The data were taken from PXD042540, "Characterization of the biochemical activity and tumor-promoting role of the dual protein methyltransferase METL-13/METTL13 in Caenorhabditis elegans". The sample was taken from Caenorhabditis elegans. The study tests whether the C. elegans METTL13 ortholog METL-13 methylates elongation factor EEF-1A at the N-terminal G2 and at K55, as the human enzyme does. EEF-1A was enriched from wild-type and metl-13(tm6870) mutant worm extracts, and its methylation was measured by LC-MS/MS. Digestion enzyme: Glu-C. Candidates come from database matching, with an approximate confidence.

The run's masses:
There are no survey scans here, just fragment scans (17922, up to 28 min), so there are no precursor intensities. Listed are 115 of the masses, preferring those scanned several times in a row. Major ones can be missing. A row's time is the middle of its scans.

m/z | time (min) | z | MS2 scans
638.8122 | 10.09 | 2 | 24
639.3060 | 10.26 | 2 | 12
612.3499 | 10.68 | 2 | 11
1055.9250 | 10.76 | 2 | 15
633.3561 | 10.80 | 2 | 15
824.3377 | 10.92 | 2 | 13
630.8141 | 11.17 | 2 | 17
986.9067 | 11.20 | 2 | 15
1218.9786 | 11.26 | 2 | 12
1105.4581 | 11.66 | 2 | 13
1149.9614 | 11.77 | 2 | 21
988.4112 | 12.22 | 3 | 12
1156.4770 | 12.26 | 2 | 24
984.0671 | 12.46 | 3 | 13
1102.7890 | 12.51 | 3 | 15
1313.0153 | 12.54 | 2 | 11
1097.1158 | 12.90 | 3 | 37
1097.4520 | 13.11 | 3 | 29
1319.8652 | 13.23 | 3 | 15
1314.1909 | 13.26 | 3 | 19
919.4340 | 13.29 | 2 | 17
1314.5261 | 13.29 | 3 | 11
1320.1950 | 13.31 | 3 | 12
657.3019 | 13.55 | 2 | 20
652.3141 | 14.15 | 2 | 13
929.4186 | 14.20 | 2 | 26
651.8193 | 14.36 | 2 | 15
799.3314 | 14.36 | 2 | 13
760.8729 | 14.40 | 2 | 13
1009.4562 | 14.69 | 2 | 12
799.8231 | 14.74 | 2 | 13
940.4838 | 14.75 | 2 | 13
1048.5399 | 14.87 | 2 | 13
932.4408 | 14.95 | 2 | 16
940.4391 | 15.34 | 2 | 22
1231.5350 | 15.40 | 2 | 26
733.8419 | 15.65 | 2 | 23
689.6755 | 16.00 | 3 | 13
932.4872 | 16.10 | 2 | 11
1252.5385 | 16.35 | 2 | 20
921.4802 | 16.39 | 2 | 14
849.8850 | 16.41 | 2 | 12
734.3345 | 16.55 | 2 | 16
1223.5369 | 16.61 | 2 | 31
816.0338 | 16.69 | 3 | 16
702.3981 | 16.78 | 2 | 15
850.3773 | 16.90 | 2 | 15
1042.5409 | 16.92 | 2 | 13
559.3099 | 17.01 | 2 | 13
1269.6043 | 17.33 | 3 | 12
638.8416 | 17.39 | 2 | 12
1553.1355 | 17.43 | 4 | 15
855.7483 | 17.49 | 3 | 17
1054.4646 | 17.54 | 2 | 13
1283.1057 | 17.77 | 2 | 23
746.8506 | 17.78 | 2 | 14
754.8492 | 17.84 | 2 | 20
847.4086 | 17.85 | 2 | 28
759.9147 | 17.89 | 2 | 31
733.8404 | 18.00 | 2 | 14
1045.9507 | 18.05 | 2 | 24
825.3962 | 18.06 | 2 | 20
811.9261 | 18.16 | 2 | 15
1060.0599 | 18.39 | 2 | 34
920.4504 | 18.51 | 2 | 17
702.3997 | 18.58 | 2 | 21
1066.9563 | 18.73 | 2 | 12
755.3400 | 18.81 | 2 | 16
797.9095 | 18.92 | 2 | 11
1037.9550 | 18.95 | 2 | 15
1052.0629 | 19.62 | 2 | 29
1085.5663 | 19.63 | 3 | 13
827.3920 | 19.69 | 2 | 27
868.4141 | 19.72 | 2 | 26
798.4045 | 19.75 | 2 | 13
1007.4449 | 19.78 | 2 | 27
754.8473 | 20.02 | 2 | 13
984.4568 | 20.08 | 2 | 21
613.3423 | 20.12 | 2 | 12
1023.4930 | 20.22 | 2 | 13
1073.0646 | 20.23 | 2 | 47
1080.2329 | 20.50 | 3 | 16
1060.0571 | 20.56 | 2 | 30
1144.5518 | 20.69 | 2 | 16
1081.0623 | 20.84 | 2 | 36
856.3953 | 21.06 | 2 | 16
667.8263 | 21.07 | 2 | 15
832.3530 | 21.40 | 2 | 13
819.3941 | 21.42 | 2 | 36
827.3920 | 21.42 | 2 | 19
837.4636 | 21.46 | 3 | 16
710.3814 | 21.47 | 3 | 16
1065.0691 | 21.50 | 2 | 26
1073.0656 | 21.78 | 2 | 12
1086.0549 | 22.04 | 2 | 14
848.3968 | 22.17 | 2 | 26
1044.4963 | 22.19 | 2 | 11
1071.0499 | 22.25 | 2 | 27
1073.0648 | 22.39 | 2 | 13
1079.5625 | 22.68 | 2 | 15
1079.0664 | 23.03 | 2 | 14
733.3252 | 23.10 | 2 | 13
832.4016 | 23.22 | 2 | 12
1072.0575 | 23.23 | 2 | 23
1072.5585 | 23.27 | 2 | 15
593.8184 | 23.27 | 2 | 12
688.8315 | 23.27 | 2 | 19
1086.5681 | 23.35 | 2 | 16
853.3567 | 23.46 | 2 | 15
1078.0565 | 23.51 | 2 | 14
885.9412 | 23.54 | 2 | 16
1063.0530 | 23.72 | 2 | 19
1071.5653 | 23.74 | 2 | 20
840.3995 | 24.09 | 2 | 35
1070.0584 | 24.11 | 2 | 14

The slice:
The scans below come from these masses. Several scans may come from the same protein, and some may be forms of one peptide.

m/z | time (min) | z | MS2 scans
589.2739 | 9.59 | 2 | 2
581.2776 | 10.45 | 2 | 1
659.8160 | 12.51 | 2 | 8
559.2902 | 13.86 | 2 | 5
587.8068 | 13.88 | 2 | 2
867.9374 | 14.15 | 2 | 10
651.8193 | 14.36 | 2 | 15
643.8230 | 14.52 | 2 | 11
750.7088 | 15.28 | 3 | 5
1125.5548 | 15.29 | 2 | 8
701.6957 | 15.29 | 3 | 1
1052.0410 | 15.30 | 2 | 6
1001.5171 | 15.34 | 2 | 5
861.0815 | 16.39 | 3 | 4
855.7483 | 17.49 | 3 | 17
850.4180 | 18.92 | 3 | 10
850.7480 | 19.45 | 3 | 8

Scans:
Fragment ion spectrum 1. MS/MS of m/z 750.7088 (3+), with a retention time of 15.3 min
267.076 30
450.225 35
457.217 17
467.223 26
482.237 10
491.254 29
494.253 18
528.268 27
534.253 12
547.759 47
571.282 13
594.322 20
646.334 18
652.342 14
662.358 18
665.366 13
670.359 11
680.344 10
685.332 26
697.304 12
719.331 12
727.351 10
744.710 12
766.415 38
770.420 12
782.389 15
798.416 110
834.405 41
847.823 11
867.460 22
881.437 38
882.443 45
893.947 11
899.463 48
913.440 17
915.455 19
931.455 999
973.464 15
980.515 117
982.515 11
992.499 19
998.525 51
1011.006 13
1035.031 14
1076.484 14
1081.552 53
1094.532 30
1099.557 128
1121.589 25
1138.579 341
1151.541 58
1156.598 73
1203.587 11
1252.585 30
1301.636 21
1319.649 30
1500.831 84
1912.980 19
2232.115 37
Match: TQVNQNITVTGYPGDKPVATM[+15.9949] (99%)
From: Glutamyl endopeptidase (sspA, P0C1U8, Staphylococcus aureus), a common contaminant
Peaks accounted for:
267.076 30 none
450.225 35 none
457.217 17 y9-H2O^2+
467.223 26 none
482.237 10 none
491.254 29 none
494.253 18 none
528.268 27 none
534.253 12 y5
547.759 47 y10^2+
571.282 13 b5
594.322 20 int(PGDKPV)
646.334 18 none
652.342 14 none
662.358 18 y6
665.366 13 none
670.359 11 none
680.344 10 none
685.332 26 b6
697.304 12 none
719.331 12 none
727.351 10 none
744.710 12 precursor-H2O^3+
766.415 38 none
770.420 12 a7
782.389 15 none
798.416 110 b7
834.405 41 y8
847.823 11 none
867.460 22 y9-CH4SO
881.437 38 b8-H2O
882.443 45 b8-NH3
893.947 11 none
899.463 48 b8
913.440 17 y9-H2O
915.455 19 none
931.455 999 y9
973.464 15 none
980.515 117 b9-H2O
982.515 11 none
992.499 19 b19^2+
998.525 51 b9
1011.006 13 y19^2+
1035.031 14 none
1076.484 14 none
1081.552 53 b10-H2O
1094.532 30 y10
1099.557 128 b10
1121.589 25 none
1138.579 341 b11-H2O
1151.541 58 y11
1156.598 73 b11
1203.587 11 none
1252.585 30 y12
1301.636 21 b12-H2O
1319.649 30 b12
1500.831 84 none
1912.980 19 b18
2232.115 37 none

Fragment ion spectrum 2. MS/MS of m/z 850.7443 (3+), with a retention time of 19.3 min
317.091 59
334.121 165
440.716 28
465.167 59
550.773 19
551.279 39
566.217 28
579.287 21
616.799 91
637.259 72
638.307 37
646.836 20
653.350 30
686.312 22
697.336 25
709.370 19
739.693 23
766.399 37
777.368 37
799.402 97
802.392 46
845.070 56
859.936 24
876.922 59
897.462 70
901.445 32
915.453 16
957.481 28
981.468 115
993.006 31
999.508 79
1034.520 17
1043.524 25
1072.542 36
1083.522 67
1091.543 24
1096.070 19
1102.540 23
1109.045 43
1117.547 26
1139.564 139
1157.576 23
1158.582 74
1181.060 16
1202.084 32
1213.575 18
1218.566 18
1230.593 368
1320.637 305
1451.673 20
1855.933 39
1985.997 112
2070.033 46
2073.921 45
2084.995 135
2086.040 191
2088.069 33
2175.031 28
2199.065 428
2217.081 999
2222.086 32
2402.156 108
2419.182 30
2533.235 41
Match: TQVNQN[+0.9840]ITVTGYPGDKPVATMWE (35%) / TQVN[+0.9840]QNITVTGYPGDKPVATMWE (35%) / TQ[+0.9840]VNQNITVTGYPGDKPVATMWE (15%) / TQVNQ[+0.9840]NITVTGYPGDKPVATMWE (10%)
From: Glutamyl endopeptidase (sspA, P0C1U8, Staphylococcus aureus), a common contaminant
Peaks accounted for (top candidate):
317.091 59 none
334.121 165 none
440.716 28 none
465.167 59 none
550.773 19 none
551.279 39 none
566.217 28 y4
579.287 21 none
616.799 91 none
637.259 72 y5
638.307 37 none
646.836 20 none
653.350 30 none
686.312 22 b6
697.336 25 y12^2+
709.370 19 none
739.693 23 none
766.399 37 none
777.368 37 none
799.402 97 b7
802.392 46 none
845.070 56 precursor-NH3^3+
859.936 24 none
876.922 59 none
897.462 70 none
901.445 32 none
915.453 16 none
957.481 28 b18^2+
981.468 115 y18-H2O^2+
993.006 31 b19^2+
999.508 79 b9
1034.520 17 b20-H2O^2+
1043.524 25 b20^2+
1072.542 36 none
1083.522 67 b10-NH3
1091.543 24 none
1096.070 19 none
1102.540 23 none
1109.045 43 b21^2+
1117.547 26 none
1139.564 139 b11-H2O
1157.576 23 b11
1158.582 74 none
1181.060 16 none
1202.084 32 b22^2+
1213.575 18 none
1218.566 18 none
1230.593 368 y11
1320.637 305 b12
1451.673 20 none
1855.933 39 none
1985.997 112 none
2070.033 46 none
2073.921 45 none
2084.995 135 none
2086.040 191 b20
2088.069 33 none
2175.031 28 none
2199.065 428 b21-H2O
2217.081 999 b21
2222.086 32 none
2402.156 108 none
2419.182 30 none
2533.235 41 none

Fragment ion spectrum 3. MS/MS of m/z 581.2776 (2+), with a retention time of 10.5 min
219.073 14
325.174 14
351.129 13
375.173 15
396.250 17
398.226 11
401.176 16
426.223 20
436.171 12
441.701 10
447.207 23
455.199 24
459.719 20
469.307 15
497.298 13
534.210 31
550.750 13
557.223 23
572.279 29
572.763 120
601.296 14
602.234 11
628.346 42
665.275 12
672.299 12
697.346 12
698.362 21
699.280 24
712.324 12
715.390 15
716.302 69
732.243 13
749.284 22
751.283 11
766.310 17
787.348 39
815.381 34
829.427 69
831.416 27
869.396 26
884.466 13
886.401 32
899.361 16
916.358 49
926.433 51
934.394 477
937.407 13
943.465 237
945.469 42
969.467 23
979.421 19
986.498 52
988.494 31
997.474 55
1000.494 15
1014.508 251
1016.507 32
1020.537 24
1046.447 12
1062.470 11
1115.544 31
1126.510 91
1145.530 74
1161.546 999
Match: VKPATMSNNAE (99%)
From: Glutamyl endopeptidase (sspA, P0C1U8, Staphylococcus aureus), a common contaminant
Peaks accounted for:
219.073 14 none
325.174 14 none
351.129 13 none
375.173 15 none
396.250 17 none
398.226 11 none
401.176 16 none
426.223 20 none
436.171 12 none
441.701 10 none
447.207 23 none
455.199 24 none
459.719 20 none
469.307 15 none
497.298 13 none
534.210 31 y5
550.750 13 none
557.223 23 none
572.279 29 precursor-H2O^2+
572.763 120 precursor-NH3^2+
601.296 14 none
602.234 11 none
628.346 42 b6
665.275 12 none
672.299 12 none
697.346 12 none
698.362 21 b7-NH3
699.280 24 none
712.324 12 none
715.390 15 b7
716.302 69 none
732.243 13 none
749.284 22 y7-NH3
751.283 11 none
766.310 17 y7
787.348 39 none
815.381 34 none
829.427 69 b8
831.416 27 none
869.396 26 none
884.466 13 none
886.401 32 none
899.361 16 none
916.358 49 none
926.433 51 b9-NH3
934.394 477 y9
937.407 13 none
943.465 237 b9
945.469 42 none
969.467 23 none
979.421 19 none
986.498 52 none
988.494 31 none
997.474 55 b10-NH3
1000.494 15 none
1014.508 251 b10
1016.507 32 none
1020.537 24 none
1046.447 12 none
1062.470 11 y10
1115.544 31 none
1126.510 91 none
1145.530 74 none
1161.546 999 none

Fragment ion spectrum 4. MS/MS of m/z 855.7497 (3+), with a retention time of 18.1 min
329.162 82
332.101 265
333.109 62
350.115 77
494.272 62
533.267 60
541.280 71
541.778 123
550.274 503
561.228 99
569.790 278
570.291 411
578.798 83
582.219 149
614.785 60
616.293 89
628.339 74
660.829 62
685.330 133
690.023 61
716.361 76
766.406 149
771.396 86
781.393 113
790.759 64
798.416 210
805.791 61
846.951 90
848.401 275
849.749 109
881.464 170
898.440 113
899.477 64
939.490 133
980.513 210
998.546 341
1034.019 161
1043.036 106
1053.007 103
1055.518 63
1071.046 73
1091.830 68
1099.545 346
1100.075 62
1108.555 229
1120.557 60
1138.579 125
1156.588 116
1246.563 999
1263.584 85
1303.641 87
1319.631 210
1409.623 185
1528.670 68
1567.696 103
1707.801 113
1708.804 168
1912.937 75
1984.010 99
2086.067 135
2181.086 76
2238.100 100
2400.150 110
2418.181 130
Relative to scan 1, this peptide measures about 315.12 Da heavier. Shared peaks include that scan's b6, b7, b9 and b11. Moved by the same mass: that scan's y9 to 1246.56 (y11 here), y12 to 1567.70 (y14 here).
Match: TQVNQNITVTGYPGDKPVATM[+15.9949]WE (75%) / TQVNQNITVTGYPGDKPVATMW[+15.9949]E (15%)
From: Glutamyl endopeptidase (sspA, P0C1U8, Staphylococcus aureus), a common contaminant
Peaks accounted for (top candidate):
329.162 82 none
332.101 265 none
333.109 62 none
350.115 77 none
494.272 62 none
533.267 60 none
541.280 71 none
541.778 123 none
550.274 503 none
561.228 99 none
569.790 278 none
570.291 411 none
578.798 83 none
582.219 149 y4
614.785 60 y11-H2O^2+
616.293 89 none
628.339 74 none
660.829 62 none
685.330 133 b6
690.023 61 none
716.361 76 none
766.406 149 none
771.396 86 none
781.393 113 b7-NH3
790.759 64 none
798.416 210 b7
805.791 61 none
846.951 90 none
848.401 275 none
849.749 109 precursor-H2O^3+
881.464 170 b8-H2O
898.440 113 b17-H2O^2+
899.477 64 none
939.490 133 none
980.513 210 b9-H2O
998.546 341 b9
1034.019 161 b20-H2O^2+
1043.036 106 b20^2+
1053.007 103 y19-H2O^2+
1055.518 63 none
1071.046 73 none
1091.830 68 none
1099.545 346 none
1100.075 62 none
1108.555 229 none
1120.557 60 none
1138.579 125 b11-H2O
1156.588 116 b11
1246.563 999 y11
1263.584 85 none
1303.641 87 none
1319.631 210 none
1409.623 185 y12
1528.670 68 none
1567.696 103 y14
1707.801 113 none
1708.804 168 none
1912.937 75 none
1984.010 99 b19
2086.067 135 none
2181.086 76 none
2238.100 100 none
2400.150 110 b22-H2O
2418.181 130 b22

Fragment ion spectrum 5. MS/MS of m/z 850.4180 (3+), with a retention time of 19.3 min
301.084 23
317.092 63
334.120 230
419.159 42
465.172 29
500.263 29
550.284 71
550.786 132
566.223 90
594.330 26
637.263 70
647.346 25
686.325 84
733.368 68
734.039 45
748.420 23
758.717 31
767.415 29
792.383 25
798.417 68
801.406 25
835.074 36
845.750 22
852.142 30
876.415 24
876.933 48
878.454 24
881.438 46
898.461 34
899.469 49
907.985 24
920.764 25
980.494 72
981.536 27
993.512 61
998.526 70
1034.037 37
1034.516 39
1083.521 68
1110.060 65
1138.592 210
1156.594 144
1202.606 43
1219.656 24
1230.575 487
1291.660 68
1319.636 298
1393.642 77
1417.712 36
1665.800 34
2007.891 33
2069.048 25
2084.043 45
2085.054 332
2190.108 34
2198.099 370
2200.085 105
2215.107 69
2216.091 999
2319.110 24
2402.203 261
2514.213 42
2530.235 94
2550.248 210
Relative to scan 1, the neutral mass is about 299.13 Da heavier. The peaks in common include scan 1's b7, b8, b9, b11 and b12. Shifted by that mass: that scan's y9 to 1230.58 (y11 here), y10 to 1393.64 (y12 here).
Match: TQVNQNITVTGYPGDKPVATMWE (90%)
From: Glutamyl endopeptidase (sspA, P0C1U8, Staphylococcus aureus), a common contaminant
Peaks accounted for:
301.084 23 none
317.092 63 none
334.120 230 none
419.159 42 none
465.172 29 y3
500.263 29 none
550.284 71 none
550.786 132 none
566.223 90 y4
594.330 26 none
637.263 70 y5
647.346 25 none
686.325 84 none
733.368 68 none
734.039 45 none
748.420 23 none
758.717 31 none
767.415 29 none
792.383 25 none
798.417 68 b7
801.406 25 none
835.074 36 none
845.750 22 none
852.142 30 none
876.415 24 y16^2+
876.933 48 none
878.454 24 none
881.438 46 b8-H2O
898.461 34 b17-H2O^2+
899.469 49 b8
907.985 24 none
920.764 25 none
980.494 72 none
981.536 27 none
993.512 61 none
998.526 70 b9
1034.037 37 b20-H2O^2+
1034.516 39 b20-NH3^2+
1083.521 68 none
1110.060 65 none
1138.592 210 b11-H2O
1156.594 144 b11
1202.606 43 none
1219.656 24 none
1230.575 487 y11
1291.660 68 a12
1319.636 298 b12
1393.642 77 y12
1417.712 36 none
1665.800 34 none
2007.891 33 none
2069.048 25 none
2084.043 45 none
2085.054 332 b20
2190.108 34 none
2198.099 370 b21-H2O
2200.085 105 none
2215.107 69 none
2216.091 999 b21
2319.110 24 none
2402.203 261 b22
2514.213 42 none
2530.235 94 none
2550.248 210 none

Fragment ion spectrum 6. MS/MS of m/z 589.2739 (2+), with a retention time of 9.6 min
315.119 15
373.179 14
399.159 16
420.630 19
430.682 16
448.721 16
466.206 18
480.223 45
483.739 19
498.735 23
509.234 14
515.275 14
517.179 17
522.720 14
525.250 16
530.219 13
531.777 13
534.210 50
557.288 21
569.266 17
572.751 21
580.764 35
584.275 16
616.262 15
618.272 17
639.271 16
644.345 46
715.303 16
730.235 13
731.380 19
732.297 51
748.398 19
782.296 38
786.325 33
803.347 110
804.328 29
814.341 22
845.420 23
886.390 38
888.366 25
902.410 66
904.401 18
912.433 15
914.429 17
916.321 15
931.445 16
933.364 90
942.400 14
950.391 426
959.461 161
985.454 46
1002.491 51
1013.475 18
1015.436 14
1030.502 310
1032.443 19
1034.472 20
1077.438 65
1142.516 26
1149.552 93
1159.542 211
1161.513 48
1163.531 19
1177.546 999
Against scan 3, the neutral mass is about 15.99 Da heavier. Shared peaks include scan 3's y5. Shifted by that mass: that scan's b6 to 644.35, b7 to 731.38, b8 to 845.42, b9 to 959.46, b10 to 1030.50.
Match: VKPATM[+15.9949]SNNAE (99%)
From: Glutamyl endopeptidase (sspA, P0C1U8, Staphylococcus aureus), a common contaminant
Peaks accounted for:
315.119 15 none
373.179 14 none
399.159 16 none
420.630 19 none
430.682 16 none
448.721 16 none
466.206 18 none
480.223 45 none
483.739 19 none
498.735 23 none
509.234 14 none
515.275 14 none
517.179 17 none
522.720 14 none
525.250 16 none
530.219 13 none
531.777 13 none
534.210 50 y5
557.288 21 none
569.266 17 none
572.751 21 none
580.764 35 precursor-NH3^2+
584.275 16 none
616.262 15 none
618.272 17 none
639.271 16 none
644.345 46 b6
715.303 16 none
730.235 13 none
731.380 19 b7
732.297 51 none
748.398 19 none
782.296 38 y7
786.325 33 none
803.347 110 none
804.328 29 none
814.341 22 none
845.420 23 b8
886.390 38 y9-CH4SO
888.366 25 none
902.410 66 none
904.401 18 none
912.433 15 none
914.429 17 none
916.321 15 none
931.445 16 none
933.364 90 y9-NH3
942.400 14 none
950.391 426 y9
959.461 161 b9
985.454 46 none
1002.491 51 none
1013.475 18 b10-NH3
1015.436 14 none
1030.502 310 b10
1032.443 19 none
1034.472 20 none
1077.438 65 none
1142.516 26 none
1149.552 93 none
1159.542 211 none
1161.513 48 none
1163.531 19 none
1177.546 999 precursor

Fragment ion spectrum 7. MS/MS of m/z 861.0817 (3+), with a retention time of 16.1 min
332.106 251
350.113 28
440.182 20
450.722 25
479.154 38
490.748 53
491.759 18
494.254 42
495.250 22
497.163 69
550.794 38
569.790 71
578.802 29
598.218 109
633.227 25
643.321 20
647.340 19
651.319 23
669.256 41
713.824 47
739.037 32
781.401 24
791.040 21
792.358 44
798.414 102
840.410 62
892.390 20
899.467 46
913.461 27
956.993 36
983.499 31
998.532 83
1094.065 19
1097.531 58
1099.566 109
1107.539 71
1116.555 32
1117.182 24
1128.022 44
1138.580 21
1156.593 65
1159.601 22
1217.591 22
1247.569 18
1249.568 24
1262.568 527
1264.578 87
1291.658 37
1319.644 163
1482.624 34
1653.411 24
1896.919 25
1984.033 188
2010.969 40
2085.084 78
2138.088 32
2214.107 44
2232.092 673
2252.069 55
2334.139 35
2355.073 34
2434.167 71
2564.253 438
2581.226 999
Compared with scan 5, the neutral mass is about 31.99 Da heavier. Shared peaks include that scan's b7, b8, b9, b11, b12 and b20. Moved by the same mass: scan 5's b22 to 2434.17, y3 to 497.16, y4 to 598.22, y5 to 669.26, y11 to 1262.57.
Match: TQVNQNITVTGYPGDKPVATM[+15.9949]W[+15.9949]E (90%)
From: Glutamyl endopeptidase (sspA, P0C1U8, Staphylococcus aureus), a common contaminant
Peaks accounted for:
332.106 251 none
350.113 28 none
440.182 20 none
450.722 25 none
479.154 38 y3-H2O
490.748 53 none
491.759 18 none
494.254 42 none
495.250 22 none
497.163 69 y3
550.794 38 none
569.790 71 none
578.802 29 none
598.218 109 y4
633.227 25 none
643.321 20 none
647.340 19 none
651.319 23 none
669.256 41 y5
713.824 47 none
739.037 32 none
781.401 24 none
791.040 21 none
792.358 44 y14^2+
798.414 102 b7
840.410 62 none
892.390 20 none
899.467 46 b8
913.461 27 none
956.993 36 b18^2+
983.499 31 b19-H2O^2+
998.532 83 b9
1094.065 19 none
1097.531 58 none
1099.566 109 b10
1107.539 71 b21-H2O^2+
1116.555 32 b21^2+
1117.182 24 none
1128.022 44 none
1138.580 21 b11-H2O
1156.593 65 b11
1159.601 22 none
1217.591 22 b22^2+
1247.569 18 none
1249.568 24 none
1262.568 527 y11
1264.578 87 none
1291.658 37 a12
1319.644 163 b12
1482.624 34 none
1653.411 24 none
1896.919 25 y17
1984.033 188 b19
2010.969 40 y18
2085.084 78 b20
2138.088 32 none
2214.107 44 b21-H2O
2232.092 673 b21
2252.069 55 none
2334.139 35 y21-H2O
2355.073 34 none
2434.167 71 b22
2564.253 438 none
2581.226 999 precursor

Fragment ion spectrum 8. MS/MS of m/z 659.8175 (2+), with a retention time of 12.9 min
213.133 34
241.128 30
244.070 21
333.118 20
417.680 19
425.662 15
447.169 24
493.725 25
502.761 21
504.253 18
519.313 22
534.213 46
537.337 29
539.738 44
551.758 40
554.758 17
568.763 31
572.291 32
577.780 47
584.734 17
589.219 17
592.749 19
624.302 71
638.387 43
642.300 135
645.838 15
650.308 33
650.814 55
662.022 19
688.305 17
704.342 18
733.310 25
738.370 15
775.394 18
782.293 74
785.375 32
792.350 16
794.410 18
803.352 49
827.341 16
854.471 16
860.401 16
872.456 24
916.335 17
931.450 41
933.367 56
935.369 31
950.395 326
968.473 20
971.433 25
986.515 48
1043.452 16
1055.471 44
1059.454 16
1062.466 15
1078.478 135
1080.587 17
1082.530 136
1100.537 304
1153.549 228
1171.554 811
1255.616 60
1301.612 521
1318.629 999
Compared with scan 6, the neutral mass is about 141.09 Da heavier. The peaks in common include that scan's y5, y7 and y9. Moved by the same mass: that scan's b7 to 872.46 (b8 here), b8 to 986.52 (b9 here), b9 to 1100.54 (b10 here).
Match: [+42.0106]-VVKPATM[+15.9949]SNNAE (80%) / none of these (20%)
From: Glutamyl endopeptidase (sspA, P0C1U8, Staphylococcus aureus), a common contaminant, if the peptide is right
Peaks accounted for:
213.133 34 none
241.128 30 none
244.070 21 none
333.118 20 none
417.680 19 none
425.662 15 none
447.169 24 none
493.725 25 none
502.761 21 none
504.253 18 none
519.313 22 none
534.213 46 y5
537.337 29 b5
539.738 44 y10^2+
551.758 40 none
554.758 17 none
568.763 31 none
572.291 32 none
577.780 47 b11-NH3^2+
584.734 17 none
589.219 17 none
592.749 19 none
624.302 71 none
638.387 43 b6
642.300 135 none
645.838 15 none
650.308 33 none
650.814 55 precursor-H2O^2+
662.022 19 none
688.305 17 none
704.342 18 none
733.310 25 none
738.370 15 none
775.394 18 none
782.293 74 y7
785.375 32 none
792.350 16 none
794.410 18 none
803.352 49 none
827.341 16 none
854.471 16 none
860.401 16 none
872.456 24 b8
916.335 17 none
931.450 41 none
933.367 56 y9-NH3
935.369 31 none
950.395 326 y9
968.473 20 b9-H2O
971.433 25 none
986.515 48 b9
1043.452 16 none
1055.471 44 none
1059.454 16 none
1062.466 15 none
1078.478 135 y10
1080.587 17 none
1082.530 136 b10-H2O
1100.537 304 b10
1153.549 228 b11-H2O
1171.554 811 none
1255.616 60 none
1301.612 521 none
1318.629 999 precursor

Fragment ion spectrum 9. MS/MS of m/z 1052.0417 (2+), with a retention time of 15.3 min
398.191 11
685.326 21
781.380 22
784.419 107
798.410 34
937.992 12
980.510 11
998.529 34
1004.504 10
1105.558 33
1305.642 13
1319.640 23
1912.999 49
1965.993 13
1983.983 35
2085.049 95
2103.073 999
Against scan 5, the neutral mass is about 446.16 Da lighter. Shared peaks include that scan's b7, b9 and b12. Shifted by that mass: that scan's y11 to 784.42 (y8 here).
Match: TQVNQNITVTGYPGDKPVAT (90%)
From: Glutamyl endopeptidase (sspA, P0C1U8, Staphylococcus aureus), a common contaminant
Peaks accounted for:
398.191 11 none
685.326 21 b6
781.380 22 b7-NH3
784.419 107 y8
798.410 34 b7
937.992 12 none
980.510 11 b9-H2O
998.529 34 b9
1004.504 10 y10
1105.558 33 y11
1305.642 13 none
1319.640 23 b12
1912.999 49 b18
1965.993 13 b19-H2O
1983.983 35 b19
2085.049 95 none
2103.073 999 precursor

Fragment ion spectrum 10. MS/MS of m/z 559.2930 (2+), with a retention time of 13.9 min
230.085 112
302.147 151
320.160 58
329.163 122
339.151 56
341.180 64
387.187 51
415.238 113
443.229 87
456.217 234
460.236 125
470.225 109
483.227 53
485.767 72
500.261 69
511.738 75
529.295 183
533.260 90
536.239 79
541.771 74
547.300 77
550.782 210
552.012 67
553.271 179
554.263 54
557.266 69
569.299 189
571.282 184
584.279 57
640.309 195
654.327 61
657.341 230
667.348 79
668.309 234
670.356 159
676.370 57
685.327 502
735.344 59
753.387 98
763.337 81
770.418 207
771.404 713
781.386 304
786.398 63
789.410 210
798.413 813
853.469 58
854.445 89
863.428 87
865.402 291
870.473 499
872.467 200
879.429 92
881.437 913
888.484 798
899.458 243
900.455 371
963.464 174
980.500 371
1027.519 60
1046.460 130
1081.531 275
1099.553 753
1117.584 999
Compared with scan 1, the neutral mass is about 1132.53 Da lighter. The peaks in common include scan 1's b5, b6, b7 and b8.
Match: TQVNQNITVT (99%)
From: Glutamyl endopeptidase (sspA, P0C1U8, Staphylococcus aureus), a common contaminant
Peaks accounted for:
230.085 112 none
302.147 151 none
320.160 58 none
329.163 122 none
339.151 56 none
341.180 64 none
387.187 51 none
415.238 113 none
443.229 87 b4
456.217 234 int(VNQN)
460.236 125 none
470.225 109 none
483.227 53 none
485.767 72 none
500.261 69 none
511.738 75 none
529.295 183 y5-H2O
533.260 90 none
536.239 79 none
541.771 74 none
547.300 77 y5
550.782 210 precursor-NH3^2+
552.012 67 none
553.271 179 b5-H2O
554.263 54 b5-NH3
557.266 69 none
569.299 189 none
571.282 184 b5
584.279 57 none
640.309 195 none
654.327 61 none
657.341 230 none
667.348 79 none
668.309 234 b6-NH3
670.356 159 none
676.370 57 none
685.327 502 b6
735.344 59 none
753.387 98 none
763.337 81 none
770.418 207 a7
771.404 713 y7-H2O
781.386 304 b7-NH3
786.398 63 none
789.410 210 y7
798.413 813 b7
853.469 58 none
854.445 89 none
863.428 87 none
865.402 291 none
870.473 499 y8-H2O
872.467 200 none
879.429 92 none
881.437 913 b8-H2O
888.484 798 y8
899.458 243 b8
900.455 371 none
963.464 174 none
980.500 371 b9-H2O
1027.519 60 none
1046.460 130 none
1081.531 275 none
1099.553 753 none
1117.584 999 precursor

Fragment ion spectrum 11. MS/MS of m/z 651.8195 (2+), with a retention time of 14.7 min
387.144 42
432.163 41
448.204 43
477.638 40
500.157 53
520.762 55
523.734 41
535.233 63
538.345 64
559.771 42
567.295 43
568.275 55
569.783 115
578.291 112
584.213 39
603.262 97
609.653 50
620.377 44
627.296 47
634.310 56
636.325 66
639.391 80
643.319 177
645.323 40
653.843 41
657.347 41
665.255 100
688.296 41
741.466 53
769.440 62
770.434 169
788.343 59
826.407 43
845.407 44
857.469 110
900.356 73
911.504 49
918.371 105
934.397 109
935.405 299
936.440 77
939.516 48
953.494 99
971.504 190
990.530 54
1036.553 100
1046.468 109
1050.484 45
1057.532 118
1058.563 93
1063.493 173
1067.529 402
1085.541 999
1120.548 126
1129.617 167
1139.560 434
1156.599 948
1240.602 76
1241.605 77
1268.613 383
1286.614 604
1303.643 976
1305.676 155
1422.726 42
Match: [+42.0106]-VVKPATMSNNAE (35%) / none of these (65%)
From: Glutamyl endopeptidase (sspA, P0C1U8, Staphylococcus aureus), a common contaminant, if the peptide is right
Peaks accounted for:
387.144 42 none
432.163 41 none
448.204 43 none
477.638 40 none
500.157 53 none
520.762 55 none
523.734 41 none
535.233 63 none
538.345 64 none
559.771 42 none
567.295 43 none
568.275 55 none
569.783 115 b11-NH3^2+
578.291 112 b11^2+
584.213 39 none
603.262 97 none
609.653 50 none
620.377 44 b6-H2O
627.296 47 none
634.310 56 none
636.325 66 none
639.391 80 none
643.319 177 precursor-NH3^2+
645.323 40 none
653.843 41 none
657.347 41 none
665.255 100 y6
688.296 41 none
741.466 53 none
769.440 62 b7
770.434 169 none
788.343 59 none
826.407 43 none
845.407 44 none
857.469 110 none
900.356 73 none
911.504 49 none
918.371 105 none
934.397 109 y9
935.405 299 none
936.440 77 none
939.516 48 none
953.494 99 b9-NH3
971.504 190 none
990.530 54 none
1036.553 100 none
1046.468 109 none
1050.484 45 none
1057.532 118 none
1058.563 93 none
1063.493 173 none
1067.529 402 b10-NH3
1085.541 999 none
1120.548 126 none
1129.617 167 none
1139.560 434 none
1156.599 948 none
1240.602 76 none
1241.605 77 none
1268.613 383 none
1286.614 604 none
1303.643 976 none
1305.676 155 none
1422.726 42 none

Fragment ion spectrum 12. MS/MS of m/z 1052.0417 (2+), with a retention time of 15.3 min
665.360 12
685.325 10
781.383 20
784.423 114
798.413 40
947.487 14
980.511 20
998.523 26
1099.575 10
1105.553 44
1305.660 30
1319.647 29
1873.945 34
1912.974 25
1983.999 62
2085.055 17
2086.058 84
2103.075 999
Same precursor as scan 9 and at about the same time. Shared peaks include scan 9's b6, b7, b9, b12, b18, b19, y8 and y11.
Match: TQVNQNITVTGYPGDKPVAT (90%)
From: Glutamyl endopeptidase (sspA, P0C1U8, Staphylococcus aureus), a common contaminant
Peaks accounted for:
665.360 12 none
685.325 10 b6
781.383 20 b7-NH3
784.423 114 y8
798.413 40 b7
947.487 14 y9
980.511 20 b9-H2O
998.523 26 b9
1099.575 10 b10
1105.553 44 y11
1305.660 30 y13
1319.647 29 b12
1873.945 34 y18
1912.974 25 b18
1983.999 62 b19
2085.055 17 none
2086.058 84 none
2103.075 999 precursor

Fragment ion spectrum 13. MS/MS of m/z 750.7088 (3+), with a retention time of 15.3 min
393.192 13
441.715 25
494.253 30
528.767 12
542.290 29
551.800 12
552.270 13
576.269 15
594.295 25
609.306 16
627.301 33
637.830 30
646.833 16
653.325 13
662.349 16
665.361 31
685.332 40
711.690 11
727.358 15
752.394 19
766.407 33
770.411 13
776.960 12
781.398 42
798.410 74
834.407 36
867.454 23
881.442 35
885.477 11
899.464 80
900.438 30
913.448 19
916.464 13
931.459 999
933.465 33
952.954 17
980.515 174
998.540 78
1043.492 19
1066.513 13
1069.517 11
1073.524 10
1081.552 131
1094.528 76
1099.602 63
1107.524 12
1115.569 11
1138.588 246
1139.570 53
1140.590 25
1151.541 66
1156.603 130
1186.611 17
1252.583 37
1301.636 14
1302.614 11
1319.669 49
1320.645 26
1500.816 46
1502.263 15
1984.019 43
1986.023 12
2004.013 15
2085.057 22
The same precursor as scan 1 and at about the same time. Recurring here: that scan's b11, b12, y6, y8, y9, y10, y11 and y12.
Match: TQVNQNITVTGYPGDKPVATM[+15.9949] (98%)
From: Glutamyl endopeptidase (sspA, P0C1U8, Staphylococcus aureus), a common contaminant
Peaks accounted for:
393.192 13 none
441.715 25 none
494.253 30 none
528.767 12 none
542.290 29 none
551.800 12 none
552.270 13 none
576.269 15 y11^2+
594.295 25 none
609.306 16 none
627.301 33 none
637.830 30 none
646.833 16 none
653.325 13 none
662.349 16 y6
665.361 31 none
685.332 40 b6
711.690 11 none
727.358 15 none
752.394 19 none
766.407 33 none
770.411 13 y8-CH4SO
776.960 12 none
781.398 42 b7-NH3
798.410 74 b7
834.407 36 y8
867.454 23 none
881.442 35 b8-H2O
885.477 11 none
899.464 80 b8
900.438 30 none
913.448 19 y9-H2O
916.464 13 none
931.459 999 y9
933.465 33 none
952.954 17 y18-NH3^2+
980.515 174 b9-H2O
998.540 78 b9
1043.492 19 none
1066.513 13 y20-NH3^2+
1069.517 11 none
1073.524 10 none
1081.552 131 b10-H2O
1094.528 76 y10
1099.602 63 none
1107.524 12 none
1115.569 11 none
1138.588 246 b11-H2O
1139.570 53 b11-NH3
1140.590 25 none
1151.541 66 y11
1156.603 130 b11
1186.611 17 none
1252.583 37 y12
1301.636 14 b12-H2O
1302.614 11 b12-NH3
1319.669 49 b12
1320.645 26 none
1500.816 46 none
1502.263 15 none
1984.019 43 b19
1986.023 12 none
2004.013 15 y19-NH3
2085.057 22 b20

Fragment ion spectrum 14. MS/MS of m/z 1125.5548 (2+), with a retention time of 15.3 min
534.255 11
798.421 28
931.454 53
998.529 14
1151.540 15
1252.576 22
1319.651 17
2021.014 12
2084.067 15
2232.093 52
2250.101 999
The same neutral mass as scan 1, at another charge and at about the same time. The peaks in common include scan 1's b7, b9, b12, y5, y9, y11 and y12.
Match: TQVNQNITVTGYPGDKPVATM[+15.9949] (85%) / none of these (15%)
From: Glutamyl endopeptidase (sspA, P0C1U8, Staphylococcus aureus), a common contaminant
Peaks accounted for:
534.255 11 y5
798.421 28 b7
931.454 53 y9
998.529 14 b9
1151.540 15 y11
1252.576 22 y12
1319.651 17 b12
2021.014 12 y19
2084.067 15 none
2232.093 52 none
2250.101 999 precursor

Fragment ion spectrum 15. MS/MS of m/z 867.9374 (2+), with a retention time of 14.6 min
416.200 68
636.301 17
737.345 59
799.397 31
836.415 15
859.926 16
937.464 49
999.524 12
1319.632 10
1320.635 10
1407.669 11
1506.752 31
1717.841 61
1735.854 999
Match: TQVNQNITVTGYPGDK (90%)
From: Glutamyl endopeptidase (sspA, P0C1U8, Staphylococcus aureus), a common contaminant
Peaks accounted for:
416.200 68 none
636.301 17 y6
737.345 59 y7
799.397 31 none
836.415 15 y8
859.926 16 none
937.464 49 y9
999.524 12 none
1319.632 10 none
1320.635 10 none
1407.669 11 none
1506.752 31 none
1717.841 61 none
1735.854 999 none

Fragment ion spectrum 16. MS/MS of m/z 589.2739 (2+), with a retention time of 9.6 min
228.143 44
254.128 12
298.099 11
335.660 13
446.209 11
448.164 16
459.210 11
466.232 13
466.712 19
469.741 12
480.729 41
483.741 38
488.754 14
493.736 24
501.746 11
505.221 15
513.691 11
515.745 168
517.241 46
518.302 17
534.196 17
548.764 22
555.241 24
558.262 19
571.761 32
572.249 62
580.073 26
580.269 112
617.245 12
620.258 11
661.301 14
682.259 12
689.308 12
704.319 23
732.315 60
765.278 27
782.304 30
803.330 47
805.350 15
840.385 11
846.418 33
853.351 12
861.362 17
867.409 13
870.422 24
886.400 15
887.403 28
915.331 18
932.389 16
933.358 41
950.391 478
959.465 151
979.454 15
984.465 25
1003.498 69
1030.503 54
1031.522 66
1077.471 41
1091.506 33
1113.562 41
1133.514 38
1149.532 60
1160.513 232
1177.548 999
The same precursor as scan 6 and at about the same time. The peaks in common include that scan's b9, b10, y7 and y9.
Match: VKPATM[+15.9949]SNNAE (99%)
From: Glutamyl endopeptidase (sspA, P0C1U8, Staphylococcus aureus), a common contaminant
Peaks accounted for:
228.143 44 none
254.128 12 none
298.099 11 none
335.660 13 none
446.209 11 none
448.164 16 none
459.210 11 none
466.232 13 none
466.712 19 none
469.741 12 none
480.729 41 none
483.741 38 none
488.754 14 none
493.736 24 none
501.746 11 none
505.221 15 none
513.691 11 none
515.745 168 none
517.241 46 none
518.302 17 none
534.196 17 none
548.764 22 none
555.241 24 none
558.262 19 none
571.761 32 none
572.249 62 none
580.073 26 none
580.269 112 precursor-H2O^2+
617.245 12 none
620.258 11 none
661.301 14 none
682.259 12 none
689.308 12 none
704.319 23 none
732.315 60 none
765.278 27 y7-NH3
782.304 30 y7
803.330 47 none
805.350 15 none
840.385 11 none
846.418 33 none
853.351 12 y8
861.362 17 none
867.409 13 none
870.422 24 none
886.400 15 none
887.403 28 none
915.331 18 none
932.389 16 y9-H2O
933.358 41 y9-NH3
950.391 478 y9
959.465 151 b9
979.454 15 none
984.465 25 none
1003.498 69 none
1030.503 54 b10
1031.522 66 none
1077.471 41 none
1091.506 33 none
1113.562 41 none
1133.514 38 none
1149.532 60 none
1160.513 232 none
1177.548 999 none

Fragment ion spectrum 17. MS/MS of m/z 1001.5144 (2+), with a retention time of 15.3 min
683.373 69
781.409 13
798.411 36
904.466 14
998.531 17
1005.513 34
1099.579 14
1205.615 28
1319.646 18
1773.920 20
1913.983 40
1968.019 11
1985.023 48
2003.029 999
Relative to scan 9, this peptide measures about 101.05 Da lighter. Shared peaks include that scan's b7, b9 and b12. Moved by the same mass: scan 9's y8 to 683.37 (y7 here).
Match: TQVNQNITVTGYPGDKPVA (60%) / none of these (40%)
From: Glutamyl endopeptidase (sspA, P0C1U8, Staphylococcus aureus), a common contaminant, if the peptide is right
Peaks accounted for:
683.373 69 y7
781.409 13 none
798.411 36 b7
904.466 14 none
998.531 17 b9
1005.513 34 none
1099.579 14 b10
1205.615 28 none
1319.646 18 b12
1773.920 20 none
1913.983 40 none
1968.019 11 none
1985.023 48 none
2003.029 999 none

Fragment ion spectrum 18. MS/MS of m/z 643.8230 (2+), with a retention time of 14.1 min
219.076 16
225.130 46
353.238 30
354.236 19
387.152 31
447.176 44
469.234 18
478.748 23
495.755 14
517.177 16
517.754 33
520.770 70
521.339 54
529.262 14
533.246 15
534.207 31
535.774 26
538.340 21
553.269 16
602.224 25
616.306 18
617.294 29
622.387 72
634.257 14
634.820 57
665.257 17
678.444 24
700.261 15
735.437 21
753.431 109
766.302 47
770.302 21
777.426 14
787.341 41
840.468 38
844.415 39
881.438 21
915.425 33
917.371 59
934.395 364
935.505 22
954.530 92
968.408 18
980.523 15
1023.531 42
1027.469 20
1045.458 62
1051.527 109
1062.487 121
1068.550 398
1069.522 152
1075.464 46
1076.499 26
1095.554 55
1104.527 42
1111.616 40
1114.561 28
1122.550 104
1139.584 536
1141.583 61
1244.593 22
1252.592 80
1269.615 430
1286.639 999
Compared with scan 3, this peptide measures about 125.09 Da heavier. Recurring here: that scan's y5, y7, y9 and y10. Moved by the same mass: scan 3's b6 to 753.43 (b7 here), b7 to 840.47 (b8 here), b9 to 1068.55 (b10 here), b10 to 1139.58 (b11 here).
Match: [+26.0157]-VVKPATMSNNAE (80%) / none of these (20%)
From: Glutamyl endopeptidase (sspA, P0C1U8, Staphylococcus aureus), a common contaminant, if the peptide is right
Peaks accounted for:
219.076 16 none
225.130 46 none
353.238 30 none
354.236 19 none
387.152 31 none
447.176 44 y4
469.234 18 none
478.748 23 none
495.755 14 none
517.177 16 none
517.754 33 none
520.770 70 none
521.339 54 b5
529.262 14 none
533.246 15 none
534.207 31 y5
535.774 26 none
538.340 21 none
553.269 16 none
602.224 25 none
616.306 18 none
617.294 29 none
622.387 72 b6
634.257 14 none
634.820 57 precursor-H2O^2+
665.257 17 y6
678.444 24 none
700.261 15 none
735.437 21 none
753.431 109 b7
766.302 47 y7
770.302 21 none
777.426 14 none
787.341 41 none
840.468 38 b8
844.415 39 none
881.438 21 none
915.425 33 none
917.371 59 y9-NH3
934.395 364 y9
935.505 22 none
954.530 92 none
968.408 18 none
980.523 15 none
1023.531 42 none
1027.469 20 none
1045.458 62 y10-NH3
1051.527 109 b10-NH3
1062.487 121 y10
1068.550 398 b10
1069.522 152 none
1075.464 46 none
1076.499 26 none
1095.554 55 none
1104.527 42 none
1111.616 40 none
1114.561 28 none
1122.550 104 b11-NH3
1139.584 536 b11
1141.583 61 none
1244.593 22 none
1252.592 80 none
1269.615 430 none
1286.639 999 precursor

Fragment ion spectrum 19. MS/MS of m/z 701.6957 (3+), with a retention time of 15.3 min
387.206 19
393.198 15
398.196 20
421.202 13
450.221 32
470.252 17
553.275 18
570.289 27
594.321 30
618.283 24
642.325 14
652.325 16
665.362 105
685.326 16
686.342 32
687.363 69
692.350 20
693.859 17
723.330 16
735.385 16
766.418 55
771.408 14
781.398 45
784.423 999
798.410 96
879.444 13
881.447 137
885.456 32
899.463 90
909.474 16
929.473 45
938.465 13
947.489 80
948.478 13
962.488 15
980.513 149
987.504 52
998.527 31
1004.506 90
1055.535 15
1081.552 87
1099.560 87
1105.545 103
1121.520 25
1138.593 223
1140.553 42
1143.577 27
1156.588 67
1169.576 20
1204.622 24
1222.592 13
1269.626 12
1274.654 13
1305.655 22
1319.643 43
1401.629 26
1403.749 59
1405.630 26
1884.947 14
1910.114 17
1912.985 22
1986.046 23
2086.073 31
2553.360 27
The same neutral mass as scan 9, at another charge and at about the same time. Shared peaks include scan 9's b6, b7, b9, b12, b18, y8, y10 and y11.
Match: TQVNQNITVTGYPGDKPVAT (90%)
From: Glutamyl endopeptidase (sspA, P0C1U8, Staphylococcus aureus), a common contaminant
Peaks accounted for:
387.206 19 none
393.198 15 none
398.196 20 none
421.202 13 none
450.221 32 none
470.252 17 none
553.275 18 y11^2+
570.289 27 none
594.321 30 int(PGDKPV)
618.283 24 none
642.325 14 none
652.325 16 none
665.362 105 none
685.326 16 b6
686.342 32 none
687.363 69 y7
692.350 20 none
693.859 17 none
723.330 16 none
735.385 16 none
766.418 55 y8-H2O
771.408 14 none
781.398 45 b7-NH3
784.423 999 y8
798.410 96 b7
879.444 13 y17-NH3^2+
881.447 137 b8-H2O
885.456 32 none
899.463 90 b8
909.474 16 none
929.473 45 y9-H2O
938.465 13 none
947.489 80 y9
948.478 13 b18-NH3^2+
962.488 15 none
980.513 149 b9-H2O
987.504 52 none
998.527 31 b9
1004.506 90 y10
1055.535 15 none
1081.552 87 b10-H2O
1099.560 87 b10
1105.545 103 y11
1121.520 25 none
1138.593 223 b11-H2O
1140.553 42 none
1143.577 27 none
1156.588 67 b11
1169.576 20 none
1204.622 24 y12
1222.592 13 none
1269.626 12 none
1274.654 13 none
1305.655 22 y13
1319.643 43 b12
1401.629 26 none
1403.749 59 none
1405.630 26 none
1884.947 14 none
1910.114 17 none
1912.985 22 b18
1986.046 23 none
2086.073 31 none
2553.360 27 none

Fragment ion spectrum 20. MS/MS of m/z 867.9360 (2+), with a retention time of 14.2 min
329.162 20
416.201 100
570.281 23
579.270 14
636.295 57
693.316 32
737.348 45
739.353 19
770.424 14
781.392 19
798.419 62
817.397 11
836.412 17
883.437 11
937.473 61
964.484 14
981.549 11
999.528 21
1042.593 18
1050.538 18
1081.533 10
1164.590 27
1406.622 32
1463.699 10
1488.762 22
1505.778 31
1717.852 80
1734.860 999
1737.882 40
Same precursor as scan 15 and at about the same time. The peaks in common include scan 15's y6, y7, y8 and y9.
Match: TQVNQNITVTGYPGDK (99%)
From: Glutamyl endopeptidase (sspA, P0C1U8, Staphylococcus aureus), a common contaminant
Peaks accounted for:
329.162 20 none
416.201 100 none
570.281 23 none
579.270 14 y5
636.295 57 y6
693.316 32 none
737.348 45 y7
739.353 19 none
770.424 14 none
781.392 19 b7-NH3
798.419 62 b7
817.397 11 y15^2+
836.412 17 y8
883.437 11 none
937.473 61 y9
964.484 14 none
981.549 11 none
999.528 21 none
1042.593 18 none
1050.538 18 y10
1081.533 10 none
1164.590 27 y11
1406.622 32 none
1463.699 10 none
1488.762 22 y14-NH3
1505.778 31 y14
1717.852 80 none
1734.860 999 precursor
1737.882 40 none

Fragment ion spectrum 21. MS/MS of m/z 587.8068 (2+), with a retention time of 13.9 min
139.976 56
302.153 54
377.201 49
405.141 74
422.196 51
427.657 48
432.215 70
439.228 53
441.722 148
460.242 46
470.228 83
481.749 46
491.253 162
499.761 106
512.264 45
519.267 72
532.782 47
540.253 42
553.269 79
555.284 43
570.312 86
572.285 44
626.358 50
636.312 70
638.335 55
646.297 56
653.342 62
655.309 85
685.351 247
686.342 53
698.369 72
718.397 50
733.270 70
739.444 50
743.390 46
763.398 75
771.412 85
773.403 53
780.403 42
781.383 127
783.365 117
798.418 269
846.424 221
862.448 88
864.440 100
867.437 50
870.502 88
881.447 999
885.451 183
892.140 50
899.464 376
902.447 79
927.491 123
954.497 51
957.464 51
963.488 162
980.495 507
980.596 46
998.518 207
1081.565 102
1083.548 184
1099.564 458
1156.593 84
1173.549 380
Against scan 19, this peptide measures about 928.47 Da lighter. Recurring here: that scan's b8, b9 and b10.
Match: TQVNQNITVTG (99%)
From: Glutamyl endopeptidase (sspA, P0C1U8, Staphylococcus aureus), a common contaminant
Peaks accounted for:
139.976 56 none
302.153 54 none
377.201 49 y4
405.141 74 none
422.196 51 none
427.657 48 none
432.215 70 none
439.228 53 none
441.722 148 none
460.242 46 none
470.228 83 none
481.749 46 none
491.253 162 none
499.761 106 none
512.264 45 none
519.267 72 none
532.782 47 none
540.253 42 none
553.269 79 b5-H2O
555.284 43 none
570.312 86 none
572.285 44 none
626.358 50 none
636.312 70 none
638.335 55 none
646.297 56 none
653.342 62 none
655.309 85 none
685.351 247 none
686.342 53 none
698.369 72 none
718.397 50 none
733.270 70 none
739.444 50 none
743.390 46 none
763.398 75 none
771.412 85 none
773.403 53 none
780.403 42 b7-H2O
781.383 127 b7-NH3
783.365 117 none
798.418 269 none
846.424 221 y8
862.448 88 none
864.440 100 none
867.437 50 none
870.502 88 none
881.447 999 b8-H2O
885.451 183 none
892.140 50 none
899.464 376 b8
902.447 79 none
927.491 123 y9-H2O
954.497 51 none
957.464 51 none
963.488 162 none
980.495 507 none
980.596 46 none
998.518 207 b9
1081.565 102 b10-H2O
1083.548 184 none
1099.564 458 b10
1156.593 84 none
1173.549 380 none

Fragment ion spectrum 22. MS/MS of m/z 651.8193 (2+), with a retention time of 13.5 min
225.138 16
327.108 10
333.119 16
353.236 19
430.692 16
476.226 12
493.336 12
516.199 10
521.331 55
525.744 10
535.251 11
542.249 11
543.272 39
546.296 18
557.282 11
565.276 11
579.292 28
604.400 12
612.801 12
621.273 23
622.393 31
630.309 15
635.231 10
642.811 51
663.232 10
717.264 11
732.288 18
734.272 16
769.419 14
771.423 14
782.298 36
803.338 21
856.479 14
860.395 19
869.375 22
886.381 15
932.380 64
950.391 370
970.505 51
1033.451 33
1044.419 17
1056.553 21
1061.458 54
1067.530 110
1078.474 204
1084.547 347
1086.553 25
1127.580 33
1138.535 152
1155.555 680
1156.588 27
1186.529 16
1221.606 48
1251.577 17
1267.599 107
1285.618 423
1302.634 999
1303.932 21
Relative to scan 6, the neutral mass is about 125.09 Da heavier. The peaks in common include that scan's y7 and y9. Shifted by that mass: scan 6's b8 to 970.51 (b9 here), b9 to 1084.55 (b10 here).
Match: [+26.0157]-VVKPATM[+15.9949]SNNAE (80%) / none of these (20%)
From: Glutamyl endopeptidase (sspA, P0C1U8, Staphylococcus aureus), a common contaminant, if the peptide is right
Peaks accounted for:
225.138 16 none
327.108 10 none
333.119 16 none
353.236 19 none
430.692 16 none
476.226 12 none
493.336 12 none
516.199 10 none
521.331 55 none
525.744 10 none
535.251 11 none
542.249 11 none
543.272 39 none
546.296 18 none
557.282 11 none
565.276 11 none
579.292 28 none
604.400 12 none
612.801 12 none
621.273 23 none
622.393 31 b6
630.309 15 none
635.231 10 none
642.811 51 precursor-H2O^2+
663.232 10 none
717.264 11 none
732.288 18 none
734.272 16 none
769.419 14 none
771.423 14 none
782.298 36 y7
803.338 21 none
856.479 14 none
860.395 19 none
869.375 22 none
886.381 15 none
932.380 64 y9-H2O
950.391 370 y9
970.505 51 b9
1033.451 33 none
1044.419 17 none
1056.553 21 a10
1061.458 54 y10-NH3
1067.530 110 b10-NH3
1078.474 204 y10
1084.547 347 b10
1086.553 25 none
1127.580 33 none
1138.535 152 none
1155.555 680 none
1156.588 27 none
1186.529 16 none
1221.606 48 none
1251.577 17 none
1267.599 107 none
1285.618 423 none
1302.634 999 precursor
1303.932 21 none

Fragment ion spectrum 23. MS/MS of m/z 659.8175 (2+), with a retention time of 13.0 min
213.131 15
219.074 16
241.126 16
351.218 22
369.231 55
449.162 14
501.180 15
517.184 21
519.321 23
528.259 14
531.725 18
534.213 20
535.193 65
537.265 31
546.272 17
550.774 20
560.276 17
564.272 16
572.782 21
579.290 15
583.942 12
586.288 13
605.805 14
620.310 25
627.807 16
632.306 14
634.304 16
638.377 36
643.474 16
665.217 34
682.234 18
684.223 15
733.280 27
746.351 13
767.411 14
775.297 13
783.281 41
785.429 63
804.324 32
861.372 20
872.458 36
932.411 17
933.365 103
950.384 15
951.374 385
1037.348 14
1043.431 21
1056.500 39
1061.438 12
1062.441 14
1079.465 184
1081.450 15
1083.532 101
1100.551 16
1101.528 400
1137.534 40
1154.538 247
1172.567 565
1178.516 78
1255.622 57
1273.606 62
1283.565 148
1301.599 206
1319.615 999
Compared with scan 6, this peptide measures about 141.09 Da heavier. Shared peaks include scan 6's y5 and y9. Shifted by that mass: scan 6's b6 to 785.43 (b7 here), b7 to 872.46 (b8 here), b9 to 1100.55 (b10 here).
Match: [+42.0106]-VVKPATM[+15.9949]SNNAE (85%) / none of these (15%)
From: Glutamyl endopeptidase (sspA, P0C1U8, Staphylococcus aureus), a common contaminant
Peaks accounted for:
213.131 15 none
219.074 16 none
241.126 16 none
351.218 22 none
369.231 55 none
449.162 14 none
501.180 15 none
517.184 21 y5-NH3
519.321 23 b5-H2O
528.259 14 none
531.725 18 none
534.213 20 y5
535.193 65 none
537.265 31 none
546.272 17 none
550.774 20 b10^2+
560.276 17 none
564.272 16 none
572.782 21 none
579.290 15 none
583.942 12 none
586.288 13 b11^2+
605.805 14 none
620.310 25 none
627.807 16 none
632.306 14 none
634.304 16 none
638.377 36 b6
643.474 16 none
665.217 34 none
682.234 18 none
684.223 15 none
733.280 27 none
746.351 13 none
767.411 14 b7-H2O
775.297 13 none
783.281 41 none
785.429 63 b7
804.324 32 none
861.372 20 none
872.458 36 b8
932.411 17 none
933.365 103 y9-NH3
950.384 15 y9
951.374 385 none
1037.348 14 none
1043.431 21 none
1056.500 39 none
1061.438 12 y10-NH3
1062.441 14 y10-NH3 iso1
1079.465 184 none
1081.450 15 none
1083.532 101 b10-NH3
1100.551 16 b10
1101.528 400 none
1137.534 40 none
1154.538 247 b11-NH3
1172.567 565 none
1178.516 78 none
1255.622 57 none
1273.606 62 none
1283.565 148 none
1301.599 206 none
1319.615 999 none

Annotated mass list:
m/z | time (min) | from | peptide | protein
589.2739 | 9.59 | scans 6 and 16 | VKPATM[+15.9949]SNNAE | sspA of Staphylococcus aureus, a contaminant
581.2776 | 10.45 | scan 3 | VKPATMSNNAE | sspA of Staphylococcus aureus, a contaminant
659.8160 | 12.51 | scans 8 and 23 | [+42.0106]-VVKPATM[+15.9949]SNNAE | sspA of Staphylococcus aureus, a contaminant
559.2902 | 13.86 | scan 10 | TQVNQNITVT | sspA of Staphylococcus aureus, a contaminant
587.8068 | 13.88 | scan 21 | TQVNQNITVTG | sspA of Staphylococcus aureus, a contaminant
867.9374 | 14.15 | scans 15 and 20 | TQVNQNITVTGYPGDK | sspA of Staphylococcus aureus, a contaminant
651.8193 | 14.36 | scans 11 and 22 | [+26.0157]-VVKPATM[+15.9949]SNNAE (uncertain) | sspA of Staphylococcus aureus, a contaminant, if the peptide is right
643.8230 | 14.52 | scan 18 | [+26.0157]-VVKPATMSNNAE (uncertain) | sspA of Staphylococcus aureus, a contaminant, if the peptide is right
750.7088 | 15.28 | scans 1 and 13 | TQVNQNITVTGYPGDKPVATM[+15.9949] | sspA of Staphylococcus aureus, a contaminant
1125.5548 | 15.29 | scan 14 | TQVNQNITVTGYPGDKPVATM[+15.9949] | sspA of Staphylococcus aureus, a contaminant
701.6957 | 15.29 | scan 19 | TQVNQNITVTGYPGDKPVAT | sspA of Staphylococcus aureus, a contaminant
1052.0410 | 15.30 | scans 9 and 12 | TQVNQNITVTGYPGDKPVAT | sspA of Staphylococcus aureus, a contaminant
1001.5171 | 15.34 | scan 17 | TQVNQNITVTGYPGDKPVA (uncertain) | sspA of Staphylococcus aureus, a contaminant, if the peptide is right
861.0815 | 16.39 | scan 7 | TQVNQNITVTGYPGDKPVATM[+15.9949]W[+15.9949]E | sspA of Staphylococcus aureus, a contaminant
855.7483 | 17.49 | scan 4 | TQVNQNITVTGYPGDKPVATM[+15.9949]WE (site uncertain) | sspA of Staphylococcus aureus, a contaminant
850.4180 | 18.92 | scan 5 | TQVNQNITVTGYPGDKPVATMWE | sspA of Staphylococcus aureus, a contaminant
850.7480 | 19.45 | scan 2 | TQVNQN[+0.9840]ITVTGYPGDKPVATMWE (site uncertain) | sspA of Staphylococcus aureus, a contaminant

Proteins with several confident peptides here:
- Scans 1, 2, 3, 4, 5, 6, 7, 9, 10, 12, 13, 14, 15, 16, 19, 20, 21 and 23: 8 peptides of Glutamyl endopeptidase (sspA, P0C1U8, Staphylococcus aureus), a common contaminant. These scans cover residues 179-213 of its 336 residues. Scans 8, 11, 17, 18 and 22 may belong here too.